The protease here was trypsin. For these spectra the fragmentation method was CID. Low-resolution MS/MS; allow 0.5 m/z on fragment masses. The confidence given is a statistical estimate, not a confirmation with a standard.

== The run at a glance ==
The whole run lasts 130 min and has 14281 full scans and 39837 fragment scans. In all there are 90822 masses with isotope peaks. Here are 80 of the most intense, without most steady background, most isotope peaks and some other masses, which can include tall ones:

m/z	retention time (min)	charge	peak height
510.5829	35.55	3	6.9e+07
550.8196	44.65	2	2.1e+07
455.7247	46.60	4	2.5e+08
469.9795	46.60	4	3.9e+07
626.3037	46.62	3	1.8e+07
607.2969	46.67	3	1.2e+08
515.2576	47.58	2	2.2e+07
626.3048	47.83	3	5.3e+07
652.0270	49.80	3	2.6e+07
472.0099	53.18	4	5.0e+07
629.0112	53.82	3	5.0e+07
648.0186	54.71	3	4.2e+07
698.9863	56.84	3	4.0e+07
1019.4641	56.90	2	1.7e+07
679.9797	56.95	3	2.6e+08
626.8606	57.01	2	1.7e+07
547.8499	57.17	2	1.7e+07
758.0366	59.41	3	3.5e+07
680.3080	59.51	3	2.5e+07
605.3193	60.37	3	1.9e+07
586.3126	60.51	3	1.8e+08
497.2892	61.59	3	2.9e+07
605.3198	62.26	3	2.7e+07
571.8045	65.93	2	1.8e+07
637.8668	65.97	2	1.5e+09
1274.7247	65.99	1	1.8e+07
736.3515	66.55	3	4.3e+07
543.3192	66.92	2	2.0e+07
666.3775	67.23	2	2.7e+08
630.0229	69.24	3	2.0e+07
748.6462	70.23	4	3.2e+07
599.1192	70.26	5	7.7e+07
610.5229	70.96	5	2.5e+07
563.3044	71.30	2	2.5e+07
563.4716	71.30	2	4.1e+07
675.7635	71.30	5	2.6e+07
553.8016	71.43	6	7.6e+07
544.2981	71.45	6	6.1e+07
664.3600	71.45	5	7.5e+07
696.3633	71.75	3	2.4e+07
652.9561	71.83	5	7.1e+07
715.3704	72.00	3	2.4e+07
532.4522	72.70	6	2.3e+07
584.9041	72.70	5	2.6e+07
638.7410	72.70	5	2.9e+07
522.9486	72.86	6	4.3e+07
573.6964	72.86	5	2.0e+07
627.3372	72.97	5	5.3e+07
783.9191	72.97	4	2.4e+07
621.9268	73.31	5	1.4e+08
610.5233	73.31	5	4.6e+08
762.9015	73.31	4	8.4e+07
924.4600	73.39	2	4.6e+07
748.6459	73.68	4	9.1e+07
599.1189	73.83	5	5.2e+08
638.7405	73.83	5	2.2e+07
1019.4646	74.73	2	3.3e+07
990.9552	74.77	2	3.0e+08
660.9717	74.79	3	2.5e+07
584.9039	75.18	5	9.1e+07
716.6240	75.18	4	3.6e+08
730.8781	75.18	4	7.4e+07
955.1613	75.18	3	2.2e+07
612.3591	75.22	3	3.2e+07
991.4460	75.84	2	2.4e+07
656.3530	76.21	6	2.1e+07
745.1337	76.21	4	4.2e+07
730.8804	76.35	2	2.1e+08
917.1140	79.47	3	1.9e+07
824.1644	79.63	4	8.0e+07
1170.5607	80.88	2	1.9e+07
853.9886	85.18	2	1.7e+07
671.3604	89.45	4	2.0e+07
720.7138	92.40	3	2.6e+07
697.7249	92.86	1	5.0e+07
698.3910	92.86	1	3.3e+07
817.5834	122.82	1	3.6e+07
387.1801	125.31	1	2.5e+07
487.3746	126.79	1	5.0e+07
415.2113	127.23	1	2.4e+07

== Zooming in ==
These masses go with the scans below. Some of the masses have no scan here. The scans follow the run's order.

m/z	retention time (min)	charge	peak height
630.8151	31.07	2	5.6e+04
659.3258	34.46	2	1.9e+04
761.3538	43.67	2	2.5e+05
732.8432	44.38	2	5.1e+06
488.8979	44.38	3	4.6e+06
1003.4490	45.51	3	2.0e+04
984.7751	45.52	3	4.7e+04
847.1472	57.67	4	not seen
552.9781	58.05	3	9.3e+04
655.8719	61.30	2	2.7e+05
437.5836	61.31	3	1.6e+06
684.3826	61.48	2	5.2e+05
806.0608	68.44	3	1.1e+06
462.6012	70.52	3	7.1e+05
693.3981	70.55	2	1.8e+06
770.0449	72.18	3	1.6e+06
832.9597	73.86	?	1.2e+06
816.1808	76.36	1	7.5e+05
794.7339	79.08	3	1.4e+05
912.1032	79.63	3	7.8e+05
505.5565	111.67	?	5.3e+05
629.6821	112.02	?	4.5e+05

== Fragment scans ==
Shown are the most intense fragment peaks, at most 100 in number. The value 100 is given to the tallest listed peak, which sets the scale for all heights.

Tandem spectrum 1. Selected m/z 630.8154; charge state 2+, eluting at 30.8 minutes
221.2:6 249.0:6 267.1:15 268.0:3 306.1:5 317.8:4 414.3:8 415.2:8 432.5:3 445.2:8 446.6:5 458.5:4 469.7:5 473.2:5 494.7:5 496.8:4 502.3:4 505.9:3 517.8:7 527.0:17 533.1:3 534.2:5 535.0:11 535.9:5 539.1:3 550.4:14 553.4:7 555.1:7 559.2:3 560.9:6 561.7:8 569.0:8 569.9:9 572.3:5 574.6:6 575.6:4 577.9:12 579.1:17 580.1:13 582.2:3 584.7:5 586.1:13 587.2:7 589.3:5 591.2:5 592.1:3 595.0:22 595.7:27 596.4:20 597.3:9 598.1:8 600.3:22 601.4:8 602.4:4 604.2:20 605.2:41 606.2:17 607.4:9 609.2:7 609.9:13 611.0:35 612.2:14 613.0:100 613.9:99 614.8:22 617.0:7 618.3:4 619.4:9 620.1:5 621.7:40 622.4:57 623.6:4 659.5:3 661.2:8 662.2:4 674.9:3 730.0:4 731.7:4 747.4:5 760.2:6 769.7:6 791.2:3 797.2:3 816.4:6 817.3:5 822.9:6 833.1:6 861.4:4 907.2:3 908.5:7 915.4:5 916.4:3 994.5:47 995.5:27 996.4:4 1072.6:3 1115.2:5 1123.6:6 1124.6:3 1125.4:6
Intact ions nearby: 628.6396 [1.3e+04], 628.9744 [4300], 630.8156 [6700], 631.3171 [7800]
Sequence: HESFVSEVQAK
Conf.: 99%
Assignments:
267.1	b2
445.2	y4
473.2	a4
582.2	b5-H2O
600.3	b5
601.4	b5 isotope
621.7	precursor-H2O++
816.4	b7
915.4	b8
916.4	b8 isotope
994.5	y9
995.5	y9 isotope
1123.6	y10
1124.6	y10 isotope

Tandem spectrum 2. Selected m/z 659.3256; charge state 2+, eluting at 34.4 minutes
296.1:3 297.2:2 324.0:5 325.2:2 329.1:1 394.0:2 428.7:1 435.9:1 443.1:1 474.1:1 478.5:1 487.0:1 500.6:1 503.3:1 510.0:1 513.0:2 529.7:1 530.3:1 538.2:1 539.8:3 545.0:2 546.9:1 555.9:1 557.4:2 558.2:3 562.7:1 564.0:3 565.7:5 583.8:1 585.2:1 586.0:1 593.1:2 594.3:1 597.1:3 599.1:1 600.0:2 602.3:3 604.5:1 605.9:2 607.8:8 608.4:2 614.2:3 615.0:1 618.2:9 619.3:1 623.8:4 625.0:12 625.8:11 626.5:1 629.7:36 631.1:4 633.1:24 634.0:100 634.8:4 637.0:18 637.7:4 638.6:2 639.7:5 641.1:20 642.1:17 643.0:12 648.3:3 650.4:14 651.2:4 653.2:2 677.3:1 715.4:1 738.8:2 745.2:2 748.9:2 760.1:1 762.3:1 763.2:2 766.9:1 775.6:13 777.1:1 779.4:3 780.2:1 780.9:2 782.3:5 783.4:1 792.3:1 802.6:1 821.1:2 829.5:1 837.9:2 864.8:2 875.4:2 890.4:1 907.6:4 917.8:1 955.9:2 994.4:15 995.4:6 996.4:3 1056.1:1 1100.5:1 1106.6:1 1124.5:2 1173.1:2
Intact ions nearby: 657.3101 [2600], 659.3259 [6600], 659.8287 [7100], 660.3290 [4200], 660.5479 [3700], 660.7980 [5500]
Sequence: [Carbamidomethyl]-HESFVSEVQAK
Conf.: 30%
Runners-up: H[Carbamidomethyl]ESFVSEVQAK [10%]
Assignments (first sequence):
296.1	a2
324.0	b2
558.2	b4
650.4	precursor-H2O++
907.6	y8
994.4	y9
995.4	y9 isotope

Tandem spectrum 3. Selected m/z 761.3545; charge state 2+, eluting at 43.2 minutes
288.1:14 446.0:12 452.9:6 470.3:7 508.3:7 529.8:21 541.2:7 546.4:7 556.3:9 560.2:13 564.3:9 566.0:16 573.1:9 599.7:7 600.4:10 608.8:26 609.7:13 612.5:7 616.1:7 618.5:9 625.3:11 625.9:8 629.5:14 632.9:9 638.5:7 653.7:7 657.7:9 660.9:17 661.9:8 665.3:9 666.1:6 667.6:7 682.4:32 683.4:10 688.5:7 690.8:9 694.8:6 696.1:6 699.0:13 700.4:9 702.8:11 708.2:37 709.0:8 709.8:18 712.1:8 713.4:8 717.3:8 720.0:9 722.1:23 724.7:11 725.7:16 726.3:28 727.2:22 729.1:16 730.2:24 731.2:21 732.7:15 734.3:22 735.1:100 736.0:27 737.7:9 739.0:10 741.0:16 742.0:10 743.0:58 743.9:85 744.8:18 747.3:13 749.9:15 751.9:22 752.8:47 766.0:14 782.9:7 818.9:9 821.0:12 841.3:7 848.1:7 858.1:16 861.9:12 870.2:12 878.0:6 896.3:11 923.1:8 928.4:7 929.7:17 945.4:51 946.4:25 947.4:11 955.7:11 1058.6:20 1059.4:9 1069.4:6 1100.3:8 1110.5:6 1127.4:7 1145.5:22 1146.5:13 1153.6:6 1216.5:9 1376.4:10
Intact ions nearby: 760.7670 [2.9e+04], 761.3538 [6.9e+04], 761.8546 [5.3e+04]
Sequence: no confident match

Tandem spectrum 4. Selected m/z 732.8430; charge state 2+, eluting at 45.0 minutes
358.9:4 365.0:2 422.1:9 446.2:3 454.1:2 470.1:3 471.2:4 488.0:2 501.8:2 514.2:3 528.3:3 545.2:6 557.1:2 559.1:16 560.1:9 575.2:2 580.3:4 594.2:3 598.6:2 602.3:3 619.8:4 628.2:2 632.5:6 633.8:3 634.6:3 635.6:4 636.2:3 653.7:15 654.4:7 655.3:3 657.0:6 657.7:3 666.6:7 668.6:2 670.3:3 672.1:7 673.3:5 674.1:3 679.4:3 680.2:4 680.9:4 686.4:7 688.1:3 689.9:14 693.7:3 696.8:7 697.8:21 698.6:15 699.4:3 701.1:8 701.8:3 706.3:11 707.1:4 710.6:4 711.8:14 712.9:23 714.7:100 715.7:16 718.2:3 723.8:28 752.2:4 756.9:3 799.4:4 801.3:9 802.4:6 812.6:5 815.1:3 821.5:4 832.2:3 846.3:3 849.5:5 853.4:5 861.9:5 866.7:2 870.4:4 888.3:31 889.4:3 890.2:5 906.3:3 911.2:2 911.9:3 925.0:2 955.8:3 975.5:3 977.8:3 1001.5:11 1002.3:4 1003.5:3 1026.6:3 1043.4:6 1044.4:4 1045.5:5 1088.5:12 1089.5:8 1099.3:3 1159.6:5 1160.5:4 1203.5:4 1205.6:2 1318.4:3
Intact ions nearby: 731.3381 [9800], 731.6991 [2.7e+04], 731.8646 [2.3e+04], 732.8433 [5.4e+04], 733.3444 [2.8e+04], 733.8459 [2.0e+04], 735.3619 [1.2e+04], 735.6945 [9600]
Sequence: GTFASLSELHC[Carbamidomethyl]DK
Conf.: 99%
Assignments:
422.1	y3
446.2	b5-H2O
559.1	y4
653.7	y11++
723.8	precursor-H2O++
801.3	y6
870.4	y7-H2O
888.3	y7
889.4	y7 isotope
906.3	b9
1001.5	y8
1002.3	y8 isotope
1043.4	b10
1044.4	b10 isotope
1088.5	y9
1089.5	y9 isotope
1203.5	b11
1318.4	b12

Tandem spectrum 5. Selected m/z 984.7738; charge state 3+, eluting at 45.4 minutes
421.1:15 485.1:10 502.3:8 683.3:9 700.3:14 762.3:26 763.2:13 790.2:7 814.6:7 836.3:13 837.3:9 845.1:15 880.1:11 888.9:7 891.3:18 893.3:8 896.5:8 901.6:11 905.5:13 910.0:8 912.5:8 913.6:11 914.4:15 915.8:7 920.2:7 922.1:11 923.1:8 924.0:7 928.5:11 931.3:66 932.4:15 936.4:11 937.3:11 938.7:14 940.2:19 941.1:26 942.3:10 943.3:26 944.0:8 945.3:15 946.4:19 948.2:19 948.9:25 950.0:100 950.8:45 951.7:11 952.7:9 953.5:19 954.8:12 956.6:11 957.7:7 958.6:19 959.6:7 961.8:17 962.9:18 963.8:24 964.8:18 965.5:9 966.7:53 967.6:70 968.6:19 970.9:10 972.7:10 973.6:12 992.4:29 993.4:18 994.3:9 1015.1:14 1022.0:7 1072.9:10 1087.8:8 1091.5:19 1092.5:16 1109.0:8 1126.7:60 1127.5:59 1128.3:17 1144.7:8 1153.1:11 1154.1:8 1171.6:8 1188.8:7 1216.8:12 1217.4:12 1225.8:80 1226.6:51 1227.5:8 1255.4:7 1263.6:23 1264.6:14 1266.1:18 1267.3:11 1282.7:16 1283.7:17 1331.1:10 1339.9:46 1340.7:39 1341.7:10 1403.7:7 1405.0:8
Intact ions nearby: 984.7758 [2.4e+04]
Sequence: LC[Carbamidomethyl]NNPTPQFGGKDC[Carbamidomethyl]VGDVTENQVC[Carbamidomethyl]NK at M+1
Conf.: 80%
Assignments:
421.1	y3
485.1	b4-NH3
502.3	b4 or y4-H2O
683.3	b6-NH3
700.3	b6
762.3	y6
763.2	y6 isotope
845.1	b15++
891.3	y7
931.3	b17++
992.4	y8
993.4	y8 isotope
1022.0	b19-H2O++
1091.5	y9
1092.5	y9 isotope
1126.7	y20++
1216.8	b22++ or y22-H2O++
1225.8	y22++
1263.6	y11
1264.6	y11 isotope
1266.1	b23++
1282.7	y23++
1339.9	y24++

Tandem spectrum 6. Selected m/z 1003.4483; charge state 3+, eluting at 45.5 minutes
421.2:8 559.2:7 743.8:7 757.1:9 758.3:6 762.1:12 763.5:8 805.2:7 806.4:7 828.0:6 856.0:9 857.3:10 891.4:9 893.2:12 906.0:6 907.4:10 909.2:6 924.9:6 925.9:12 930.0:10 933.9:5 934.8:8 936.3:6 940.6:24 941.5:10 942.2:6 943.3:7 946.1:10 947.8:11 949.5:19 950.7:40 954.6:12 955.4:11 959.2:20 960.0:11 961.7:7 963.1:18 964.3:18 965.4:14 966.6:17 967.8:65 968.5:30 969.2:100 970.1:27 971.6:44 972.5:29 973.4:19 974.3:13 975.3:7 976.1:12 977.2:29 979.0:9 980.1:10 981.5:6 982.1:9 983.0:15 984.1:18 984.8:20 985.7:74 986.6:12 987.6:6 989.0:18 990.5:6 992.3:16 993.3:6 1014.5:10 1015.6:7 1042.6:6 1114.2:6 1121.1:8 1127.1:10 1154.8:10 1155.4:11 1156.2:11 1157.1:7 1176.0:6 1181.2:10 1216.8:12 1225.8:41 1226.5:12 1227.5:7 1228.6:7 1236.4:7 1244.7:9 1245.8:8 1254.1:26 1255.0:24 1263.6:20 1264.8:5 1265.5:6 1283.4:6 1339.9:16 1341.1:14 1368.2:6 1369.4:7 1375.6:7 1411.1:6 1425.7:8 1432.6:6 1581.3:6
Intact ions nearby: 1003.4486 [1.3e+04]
Sequence: unidentified

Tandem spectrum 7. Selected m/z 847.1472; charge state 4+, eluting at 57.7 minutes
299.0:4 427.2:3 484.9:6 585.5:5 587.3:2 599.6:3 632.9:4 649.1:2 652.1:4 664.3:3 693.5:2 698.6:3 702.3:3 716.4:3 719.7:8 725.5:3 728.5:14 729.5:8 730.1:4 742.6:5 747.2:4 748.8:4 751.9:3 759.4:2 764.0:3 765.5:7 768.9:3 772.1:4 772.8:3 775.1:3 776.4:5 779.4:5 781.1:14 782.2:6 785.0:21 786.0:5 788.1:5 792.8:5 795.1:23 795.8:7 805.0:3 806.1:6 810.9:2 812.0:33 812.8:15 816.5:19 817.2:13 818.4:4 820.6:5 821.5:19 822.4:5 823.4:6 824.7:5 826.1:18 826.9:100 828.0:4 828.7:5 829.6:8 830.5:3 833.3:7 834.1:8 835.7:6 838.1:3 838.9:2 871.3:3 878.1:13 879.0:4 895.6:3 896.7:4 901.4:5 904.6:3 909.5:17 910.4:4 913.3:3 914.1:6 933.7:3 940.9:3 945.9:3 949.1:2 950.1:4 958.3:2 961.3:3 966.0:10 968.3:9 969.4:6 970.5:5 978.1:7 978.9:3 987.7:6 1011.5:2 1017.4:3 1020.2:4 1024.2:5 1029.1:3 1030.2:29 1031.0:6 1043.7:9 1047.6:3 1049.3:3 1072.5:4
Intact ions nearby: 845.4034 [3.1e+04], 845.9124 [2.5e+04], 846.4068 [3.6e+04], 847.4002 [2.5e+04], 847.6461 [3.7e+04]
Sequence: [Carbamidomethyl]-LQQIC[Carbamidomethyl]RDSEDEEAWIQETEPSAASTHLGK
Conf.: 80%
Assignments:
427.2	b3
728.5	y14++
781.1	b12++
785.0	y15++
816.5	b13++
878.1	y16++
909.5	b14++
966.0	b15++
968.3	y10
969.4	y10 isotope
1030.2	b16++ or y27+++

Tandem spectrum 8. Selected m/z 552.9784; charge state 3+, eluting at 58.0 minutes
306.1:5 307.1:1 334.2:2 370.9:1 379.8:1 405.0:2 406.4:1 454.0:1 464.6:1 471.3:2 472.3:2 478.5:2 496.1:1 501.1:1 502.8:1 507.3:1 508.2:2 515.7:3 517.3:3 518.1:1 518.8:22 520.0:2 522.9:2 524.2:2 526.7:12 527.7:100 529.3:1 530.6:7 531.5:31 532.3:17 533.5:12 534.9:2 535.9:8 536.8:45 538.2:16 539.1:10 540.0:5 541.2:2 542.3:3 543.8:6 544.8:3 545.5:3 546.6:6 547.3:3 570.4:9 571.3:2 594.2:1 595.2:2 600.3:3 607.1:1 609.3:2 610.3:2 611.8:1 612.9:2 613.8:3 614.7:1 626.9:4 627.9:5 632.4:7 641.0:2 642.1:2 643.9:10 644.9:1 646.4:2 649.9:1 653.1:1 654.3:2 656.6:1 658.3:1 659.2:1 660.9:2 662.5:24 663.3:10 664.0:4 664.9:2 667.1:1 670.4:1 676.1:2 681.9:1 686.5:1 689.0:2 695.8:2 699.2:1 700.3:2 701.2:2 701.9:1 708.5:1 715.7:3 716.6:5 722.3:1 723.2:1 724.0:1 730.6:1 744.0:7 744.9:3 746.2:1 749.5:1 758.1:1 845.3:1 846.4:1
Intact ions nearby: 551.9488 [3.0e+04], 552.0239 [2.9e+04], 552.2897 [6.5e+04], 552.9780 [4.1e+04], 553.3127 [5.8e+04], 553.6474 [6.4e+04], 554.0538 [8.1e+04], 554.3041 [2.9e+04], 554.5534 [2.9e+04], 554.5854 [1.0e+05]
Sequence: [Carbamidomethyl]-IYALPDDLVEVKPK
Conf.: 40%
Assignments:
306.1	a2
334.2	b2
570.4	y10++
600.3	y5
626.9	y11++
662.5	y12++
744.0	y13++

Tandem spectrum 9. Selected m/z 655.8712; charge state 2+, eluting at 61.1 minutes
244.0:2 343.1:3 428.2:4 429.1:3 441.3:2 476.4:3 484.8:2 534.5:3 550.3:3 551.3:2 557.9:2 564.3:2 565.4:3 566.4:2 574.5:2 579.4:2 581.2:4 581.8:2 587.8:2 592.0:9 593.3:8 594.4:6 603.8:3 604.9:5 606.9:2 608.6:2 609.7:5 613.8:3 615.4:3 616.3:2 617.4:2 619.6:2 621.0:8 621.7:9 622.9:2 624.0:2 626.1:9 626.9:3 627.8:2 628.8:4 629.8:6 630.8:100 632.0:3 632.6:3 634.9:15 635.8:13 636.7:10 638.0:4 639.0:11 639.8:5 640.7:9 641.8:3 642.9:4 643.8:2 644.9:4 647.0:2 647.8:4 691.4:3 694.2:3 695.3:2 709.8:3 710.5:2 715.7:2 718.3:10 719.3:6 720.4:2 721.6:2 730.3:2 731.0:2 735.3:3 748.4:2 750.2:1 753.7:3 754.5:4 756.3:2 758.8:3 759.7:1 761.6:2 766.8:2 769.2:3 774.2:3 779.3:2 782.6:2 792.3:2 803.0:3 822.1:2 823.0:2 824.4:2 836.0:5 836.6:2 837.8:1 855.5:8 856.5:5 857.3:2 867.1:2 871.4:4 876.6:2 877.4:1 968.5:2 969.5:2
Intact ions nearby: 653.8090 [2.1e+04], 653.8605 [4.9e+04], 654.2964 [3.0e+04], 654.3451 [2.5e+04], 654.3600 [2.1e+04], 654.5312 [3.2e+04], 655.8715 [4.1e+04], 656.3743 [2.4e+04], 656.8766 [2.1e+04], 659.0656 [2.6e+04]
Sequence: GWVIHPLGLYR
Conf.: 90%
Assignments:
244.0	b2
343.1	b3
593.3	b5
718.3	y6
855.5	y7
856.5	y7 isotope

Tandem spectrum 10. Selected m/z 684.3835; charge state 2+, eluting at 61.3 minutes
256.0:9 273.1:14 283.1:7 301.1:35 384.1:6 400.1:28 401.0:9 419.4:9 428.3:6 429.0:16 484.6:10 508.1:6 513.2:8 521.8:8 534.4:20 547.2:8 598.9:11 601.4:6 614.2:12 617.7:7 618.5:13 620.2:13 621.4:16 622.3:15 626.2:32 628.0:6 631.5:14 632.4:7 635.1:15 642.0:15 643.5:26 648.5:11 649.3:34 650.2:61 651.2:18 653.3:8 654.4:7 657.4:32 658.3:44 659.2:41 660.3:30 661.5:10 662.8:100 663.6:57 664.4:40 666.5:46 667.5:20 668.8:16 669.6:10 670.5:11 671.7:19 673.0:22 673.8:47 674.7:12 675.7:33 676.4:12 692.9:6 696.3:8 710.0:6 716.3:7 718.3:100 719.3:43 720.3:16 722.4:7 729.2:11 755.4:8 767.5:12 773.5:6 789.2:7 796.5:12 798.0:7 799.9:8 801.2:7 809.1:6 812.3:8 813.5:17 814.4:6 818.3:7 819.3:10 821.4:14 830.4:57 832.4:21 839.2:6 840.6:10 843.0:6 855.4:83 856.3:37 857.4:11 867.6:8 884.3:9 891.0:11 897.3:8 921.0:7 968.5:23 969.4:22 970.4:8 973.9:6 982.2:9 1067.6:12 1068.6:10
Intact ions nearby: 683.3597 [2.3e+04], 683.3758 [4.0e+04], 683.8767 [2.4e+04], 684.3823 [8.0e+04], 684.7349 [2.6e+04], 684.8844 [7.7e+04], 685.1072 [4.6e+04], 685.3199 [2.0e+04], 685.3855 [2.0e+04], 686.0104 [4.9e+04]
Relative to scan 9, the neutral mass is about 57.02 Da heavier. Recurring here: that scan's y6 and y7. Shifted by that mass: scan 9's b2 to 301.1, b3 to 400.1, b5 to 650.2.
Sequence: [Carbamidomethyl]-GWVIHPLGLYR
Conf.: 60%
Assignments:
273.1	a2
283.1	b2-H2O
301.1	b2
400.1	b3
401.0	b3 isotope
428.3	y7++
508.1	y4
513.2	b4
534.4	y9++
621.4	y5
650.2	b5
651.2	b5 isotope
718.3	y6
719.3	y6 isotope
832.4	a7
855.4	y7
856.3	y7 isotope
968.5	y8
1067.6	y9
1068.6	y9 isotope

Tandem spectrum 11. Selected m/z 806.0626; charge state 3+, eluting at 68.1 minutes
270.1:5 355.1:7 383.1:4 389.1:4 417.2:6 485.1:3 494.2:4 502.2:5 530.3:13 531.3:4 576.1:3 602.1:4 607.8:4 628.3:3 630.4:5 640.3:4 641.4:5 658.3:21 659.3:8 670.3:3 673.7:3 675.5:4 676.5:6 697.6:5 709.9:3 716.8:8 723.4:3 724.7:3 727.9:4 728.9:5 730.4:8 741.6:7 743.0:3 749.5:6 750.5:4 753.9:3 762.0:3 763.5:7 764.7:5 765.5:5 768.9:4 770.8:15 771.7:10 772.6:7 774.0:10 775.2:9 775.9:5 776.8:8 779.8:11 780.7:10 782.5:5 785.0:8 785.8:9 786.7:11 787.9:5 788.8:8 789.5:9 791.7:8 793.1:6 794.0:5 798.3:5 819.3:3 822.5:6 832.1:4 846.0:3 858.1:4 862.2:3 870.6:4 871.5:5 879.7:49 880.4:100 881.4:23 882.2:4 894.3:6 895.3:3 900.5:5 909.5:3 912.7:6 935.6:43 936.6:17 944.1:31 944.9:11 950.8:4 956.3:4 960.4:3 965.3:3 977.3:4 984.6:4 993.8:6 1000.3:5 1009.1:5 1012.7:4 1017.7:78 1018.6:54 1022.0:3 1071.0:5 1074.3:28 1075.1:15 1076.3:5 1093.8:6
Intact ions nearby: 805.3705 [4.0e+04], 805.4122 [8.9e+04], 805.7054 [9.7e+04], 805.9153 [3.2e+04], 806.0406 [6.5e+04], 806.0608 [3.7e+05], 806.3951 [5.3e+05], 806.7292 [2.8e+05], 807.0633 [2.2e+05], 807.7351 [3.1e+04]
Sequence: LGVLFQPDSFVHGNSGAGNN[Deamidated]WAK
Conf.: 25%
Runners-up: LGVLFQPDSFVHGNSGAGN[Deamidated]NWAK [15%]; LGVLFQPDSFVHGN[Deamidated]SGAGNNWAK [15%]
Assignments (first sequence):
270.1	b3
530.3	b5
531.3	b5 isotope
658.3	b6
659.3	b6 isotope
716.8	y20+++
774.0	y15++
870.6	b8
879.7	y17++
944.1	y18++
1017.7	y19++
1074.3	y20++

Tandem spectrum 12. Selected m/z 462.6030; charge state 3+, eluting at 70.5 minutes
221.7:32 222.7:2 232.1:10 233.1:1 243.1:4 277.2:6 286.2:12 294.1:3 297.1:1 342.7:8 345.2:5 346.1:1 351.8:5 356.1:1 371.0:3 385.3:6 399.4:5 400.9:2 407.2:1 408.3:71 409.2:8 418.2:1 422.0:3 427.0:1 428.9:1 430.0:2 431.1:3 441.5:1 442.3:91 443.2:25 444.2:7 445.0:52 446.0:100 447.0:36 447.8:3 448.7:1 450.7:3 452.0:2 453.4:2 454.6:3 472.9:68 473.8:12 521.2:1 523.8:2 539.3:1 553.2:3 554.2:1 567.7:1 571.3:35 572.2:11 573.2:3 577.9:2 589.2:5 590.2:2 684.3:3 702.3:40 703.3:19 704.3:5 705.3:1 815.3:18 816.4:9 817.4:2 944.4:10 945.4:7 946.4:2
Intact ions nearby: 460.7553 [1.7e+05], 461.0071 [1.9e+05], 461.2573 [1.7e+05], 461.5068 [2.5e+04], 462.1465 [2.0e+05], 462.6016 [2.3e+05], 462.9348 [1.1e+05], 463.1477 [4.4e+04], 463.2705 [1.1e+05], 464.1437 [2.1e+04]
Sequence: [Carbamidomethyl]-RFLDLLEPLGR
Conf.: 55%
Runners-up: RFLD[Carbamidomethyl]LLEPLGR [5%]
Assignments (first sequence):
221.7	y4++
232.1	y2
277.2	y5-H2O++
286.2	y5++
342.7	y6++ or b5-H2O++
345.2	y3
351.8	b5++
408.3	b6++
442.3	y4
443.2	y4 isotope
472.9	b7++
571.3	y5
589.2	b4
590.2	b4 isotope
702.3	b5
703.3	b5 isotope
815.3	b6
816.4	b6 isotope
944.4	b7
945.4	b7 isotope

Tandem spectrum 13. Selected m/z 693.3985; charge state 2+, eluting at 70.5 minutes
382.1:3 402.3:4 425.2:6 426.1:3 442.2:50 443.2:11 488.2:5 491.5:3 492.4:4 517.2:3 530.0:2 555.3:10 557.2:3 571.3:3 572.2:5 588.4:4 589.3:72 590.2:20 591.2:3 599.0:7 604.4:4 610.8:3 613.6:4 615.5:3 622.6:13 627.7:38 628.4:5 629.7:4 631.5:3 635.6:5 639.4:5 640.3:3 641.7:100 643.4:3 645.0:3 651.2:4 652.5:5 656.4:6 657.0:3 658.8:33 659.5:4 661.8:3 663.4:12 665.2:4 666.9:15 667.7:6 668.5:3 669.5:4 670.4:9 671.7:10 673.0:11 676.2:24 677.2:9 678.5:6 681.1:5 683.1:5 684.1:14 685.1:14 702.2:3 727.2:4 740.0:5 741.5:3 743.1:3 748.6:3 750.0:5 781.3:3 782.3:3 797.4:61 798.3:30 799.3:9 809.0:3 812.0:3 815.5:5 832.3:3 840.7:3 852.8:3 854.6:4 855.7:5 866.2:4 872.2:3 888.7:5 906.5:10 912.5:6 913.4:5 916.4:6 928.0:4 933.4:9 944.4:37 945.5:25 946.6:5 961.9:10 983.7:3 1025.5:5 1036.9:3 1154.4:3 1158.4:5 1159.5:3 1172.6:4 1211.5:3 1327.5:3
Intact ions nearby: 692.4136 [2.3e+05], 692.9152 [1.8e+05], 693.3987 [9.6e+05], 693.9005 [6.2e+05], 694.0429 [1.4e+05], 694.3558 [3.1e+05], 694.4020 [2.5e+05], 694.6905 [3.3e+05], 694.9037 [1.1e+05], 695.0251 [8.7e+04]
Sequence: [Carbamidomethyl]-RFLDLLEPLGR
Conf.: 65%
Assignments:
425.2	y4-NH3
442.2	y4
443.2	y4 isotope
572.2	b4-NH3
589.3	b4
590.2	b4 isotope
684.1	precursor-H2O++
685.1	precursor-NH3++
702.2	b5
797.4	y7
798.3	y7 isotope
815.5	b6
912.5	y8
944.4	b7
945.5	b7 isotope
1025.5	y9
1172.6	y10
1211.5	b10

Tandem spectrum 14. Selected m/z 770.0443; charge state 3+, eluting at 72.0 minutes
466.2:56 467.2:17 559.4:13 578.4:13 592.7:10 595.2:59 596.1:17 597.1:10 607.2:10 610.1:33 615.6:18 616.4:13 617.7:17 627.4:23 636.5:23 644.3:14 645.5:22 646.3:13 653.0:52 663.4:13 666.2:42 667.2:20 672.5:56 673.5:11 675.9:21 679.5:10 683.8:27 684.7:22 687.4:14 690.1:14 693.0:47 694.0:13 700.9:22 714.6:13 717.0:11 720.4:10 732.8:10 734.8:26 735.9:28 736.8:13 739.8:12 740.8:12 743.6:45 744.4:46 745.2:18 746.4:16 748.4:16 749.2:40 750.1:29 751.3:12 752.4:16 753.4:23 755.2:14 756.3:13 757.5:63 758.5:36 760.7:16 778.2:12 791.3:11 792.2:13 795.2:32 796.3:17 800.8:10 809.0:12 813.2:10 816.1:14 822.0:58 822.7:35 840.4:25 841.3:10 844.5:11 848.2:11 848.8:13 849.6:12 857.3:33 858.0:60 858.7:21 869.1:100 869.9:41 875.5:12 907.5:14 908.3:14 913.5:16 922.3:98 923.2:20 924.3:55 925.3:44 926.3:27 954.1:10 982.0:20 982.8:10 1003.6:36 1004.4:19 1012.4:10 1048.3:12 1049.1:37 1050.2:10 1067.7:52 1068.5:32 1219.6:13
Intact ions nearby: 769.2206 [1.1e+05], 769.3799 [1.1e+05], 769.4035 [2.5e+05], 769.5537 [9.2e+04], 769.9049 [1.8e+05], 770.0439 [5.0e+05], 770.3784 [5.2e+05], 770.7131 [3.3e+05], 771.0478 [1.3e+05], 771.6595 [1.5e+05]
Sequence: LVSDINRAWESLEEAEYQR
Conf.: 99%
Assignments:
466.2	y3
467.2	y3 isotope
592.7	b10++
595.2	y4
596.1	y4 isotope
627.4	y10++ or b11-H2O++
636.5	b11++
666.2	y5
667.2	y5 isotope
693.0	b12++
720.4	y11++
757.5	b13++
778.2	y6-NH3
795.2	y6
796.3	y6 isotope
822.0	b14++
857.3	b15++
922.3	b16++
924.3	y7
1003.6	b17++
1067.7	b18++

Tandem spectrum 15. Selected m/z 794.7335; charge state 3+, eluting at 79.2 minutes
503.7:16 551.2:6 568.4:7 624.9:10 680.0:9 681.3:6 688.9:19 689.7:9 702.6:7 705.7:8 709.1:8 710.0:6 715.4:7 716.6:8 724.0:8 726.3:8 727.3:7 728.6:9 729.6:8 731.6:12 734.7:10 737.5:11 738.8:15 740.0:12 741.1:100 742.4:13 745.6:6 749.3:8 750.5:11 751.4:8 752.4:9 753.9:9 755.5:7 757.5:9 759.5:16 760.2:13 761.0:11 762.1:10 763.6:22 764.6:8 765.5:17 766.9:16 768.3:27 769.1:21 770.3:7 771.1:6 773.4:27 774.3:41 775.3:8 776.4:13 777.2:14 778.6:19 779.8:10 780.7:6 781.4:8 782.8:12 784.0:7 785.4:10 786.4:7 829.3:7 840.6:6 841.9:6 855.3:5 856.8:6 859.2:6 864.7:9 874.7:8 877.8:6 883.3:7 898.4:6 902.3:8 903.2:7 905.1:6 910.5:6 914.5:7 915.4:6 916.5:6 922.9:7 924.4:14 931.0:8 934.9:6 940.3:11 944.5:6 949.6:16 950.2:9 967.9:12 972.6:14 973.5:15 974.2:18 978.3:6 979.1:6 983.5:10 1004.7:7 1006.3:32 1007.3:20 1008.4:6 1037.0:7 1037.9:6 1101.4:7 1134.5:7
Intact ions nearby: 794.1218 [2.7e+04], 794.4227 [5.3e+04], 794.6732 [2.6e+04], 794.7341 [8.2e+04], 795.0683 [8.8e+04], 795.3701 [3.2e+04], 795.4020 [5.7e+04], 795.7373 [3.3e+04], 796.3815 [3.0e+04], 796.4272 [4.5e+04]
Sequence: [Carbamidomethyl]-SAEKEISLWFQPEELVEYK
Conf.: 55%
Assignments:
624.9	b10++
688.9	b11++
715.4	b6
734.7	y11++
737.5	b12++
774.3	a7
972.6	b16++
1006.3	y8
1007.3	y8 isotope
1134.5	y9

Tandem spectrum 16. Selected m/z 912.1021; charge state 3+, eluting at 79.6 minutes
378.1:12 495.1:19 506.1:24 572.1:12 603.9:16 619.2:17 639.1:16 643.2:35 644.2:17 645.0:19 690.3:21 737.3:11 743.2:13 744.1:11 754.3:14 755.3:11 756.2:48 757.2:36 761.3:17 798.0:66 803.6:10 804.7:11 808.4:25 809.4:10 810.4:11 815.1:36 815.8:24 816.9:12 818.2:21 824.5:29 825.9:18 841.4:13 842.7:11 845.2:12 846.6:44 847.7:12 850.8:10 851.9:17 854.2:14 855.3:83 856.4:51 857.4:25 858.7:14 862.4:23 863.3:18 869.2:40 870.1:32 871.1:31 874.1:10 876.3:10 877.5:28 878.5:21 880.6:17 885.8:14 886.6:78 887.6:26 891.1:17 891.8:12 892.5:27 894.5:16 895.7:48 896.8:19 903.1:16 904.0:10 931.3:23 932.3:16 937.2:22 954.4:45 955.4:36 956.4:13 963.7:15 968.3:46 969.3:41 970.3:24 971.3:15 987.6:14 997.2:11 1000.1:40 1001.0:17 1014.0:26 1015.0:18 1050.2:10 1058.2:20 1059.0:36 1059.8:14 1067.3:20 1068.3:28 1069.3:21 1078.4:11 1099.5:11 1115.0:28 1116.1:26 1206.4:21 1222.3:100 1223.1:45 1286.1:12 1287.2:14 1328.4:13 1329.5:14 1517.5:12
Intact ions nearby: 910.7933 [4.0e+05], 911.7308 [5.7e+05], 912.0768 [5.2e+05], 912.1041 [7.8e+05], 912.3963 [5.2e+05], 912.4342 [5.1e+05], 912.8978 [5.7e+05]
Sequence: [Carbamidomethyl]-AVNAC[Carbamidomethyl]GINC[Carbamidomethyl]SALLQDDITAAIQC[Carbamidomethyl]AK
Conf.: 40%
Assignments:
378.1	y3
506.1	y4
619.2	y5
645.0	b12++
690.3	y6
761.3	y7
862.4	y8
880.6	b16++
937.2	b17++
987.6	b18++ or y18-H2O++
1115.0	b21++

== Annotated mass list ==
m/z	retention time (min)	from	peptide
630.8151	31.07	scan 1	HESFVSEVQAK
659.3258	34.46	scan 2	[Carbamidomethyl]-HESFVSEVQAK (only a guess)
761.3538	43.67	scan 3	unlabelled
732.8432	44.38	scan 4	GTFASLSELHC[Carbamidomethyl]DK
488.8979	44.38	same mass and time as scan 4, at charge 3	GTFASLSELHC[Carbamidomethyl]DK
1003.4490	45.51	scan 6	unlabelled
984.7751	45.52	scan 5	LC[Carbamidomethyl]NNPTPQFGGKDC[Carbamidomethyl]VGDVTENQVC[Carbamidomethyl]NK at M+1 (uncertain)
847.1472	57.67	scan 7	[Carbamidomethyl]-LQQIC[Carbamidomethyl]RDSEDEEAWIQETEPSAASTHLGK (uncertain)
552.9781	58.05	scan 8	[Carbamidomethyl]-IYALPDDLVEVKPK (only a guess)
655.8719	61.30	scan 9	GWVIHPLGLYR
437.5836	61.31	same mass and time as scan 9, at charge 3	GWVIHPLGLYR
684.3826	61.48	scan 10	[Carbamidomethyl]-GWVIHPLGLYR (uncertain)
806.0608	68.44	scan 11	LGVLFQPDSFVHGNSGAGNN[Deamidated]WAK (only a guess)
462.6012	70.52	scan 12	[Carbamidomethyl]-RFLDLLEPLGR (uncertain)
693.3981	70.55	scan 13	[Carbamidomethyl]-RFLDLLEPLGR (uncertain)
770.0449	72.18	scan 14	LVSDINRAWESLEEAEYQR
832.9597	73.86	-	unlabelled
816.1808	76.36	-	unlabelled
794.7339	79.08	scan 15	[Carbamidomethyl]-SAEKEISLWFQPEELVEYK (uncertain)
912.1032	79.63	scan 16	[Carbamidomethyl]-AVNAC[Carbamidomethyl]GINC[Carbamidomethyl]SALLQDDITAAIQC[Carbamidomethyl]AK (only a guess)
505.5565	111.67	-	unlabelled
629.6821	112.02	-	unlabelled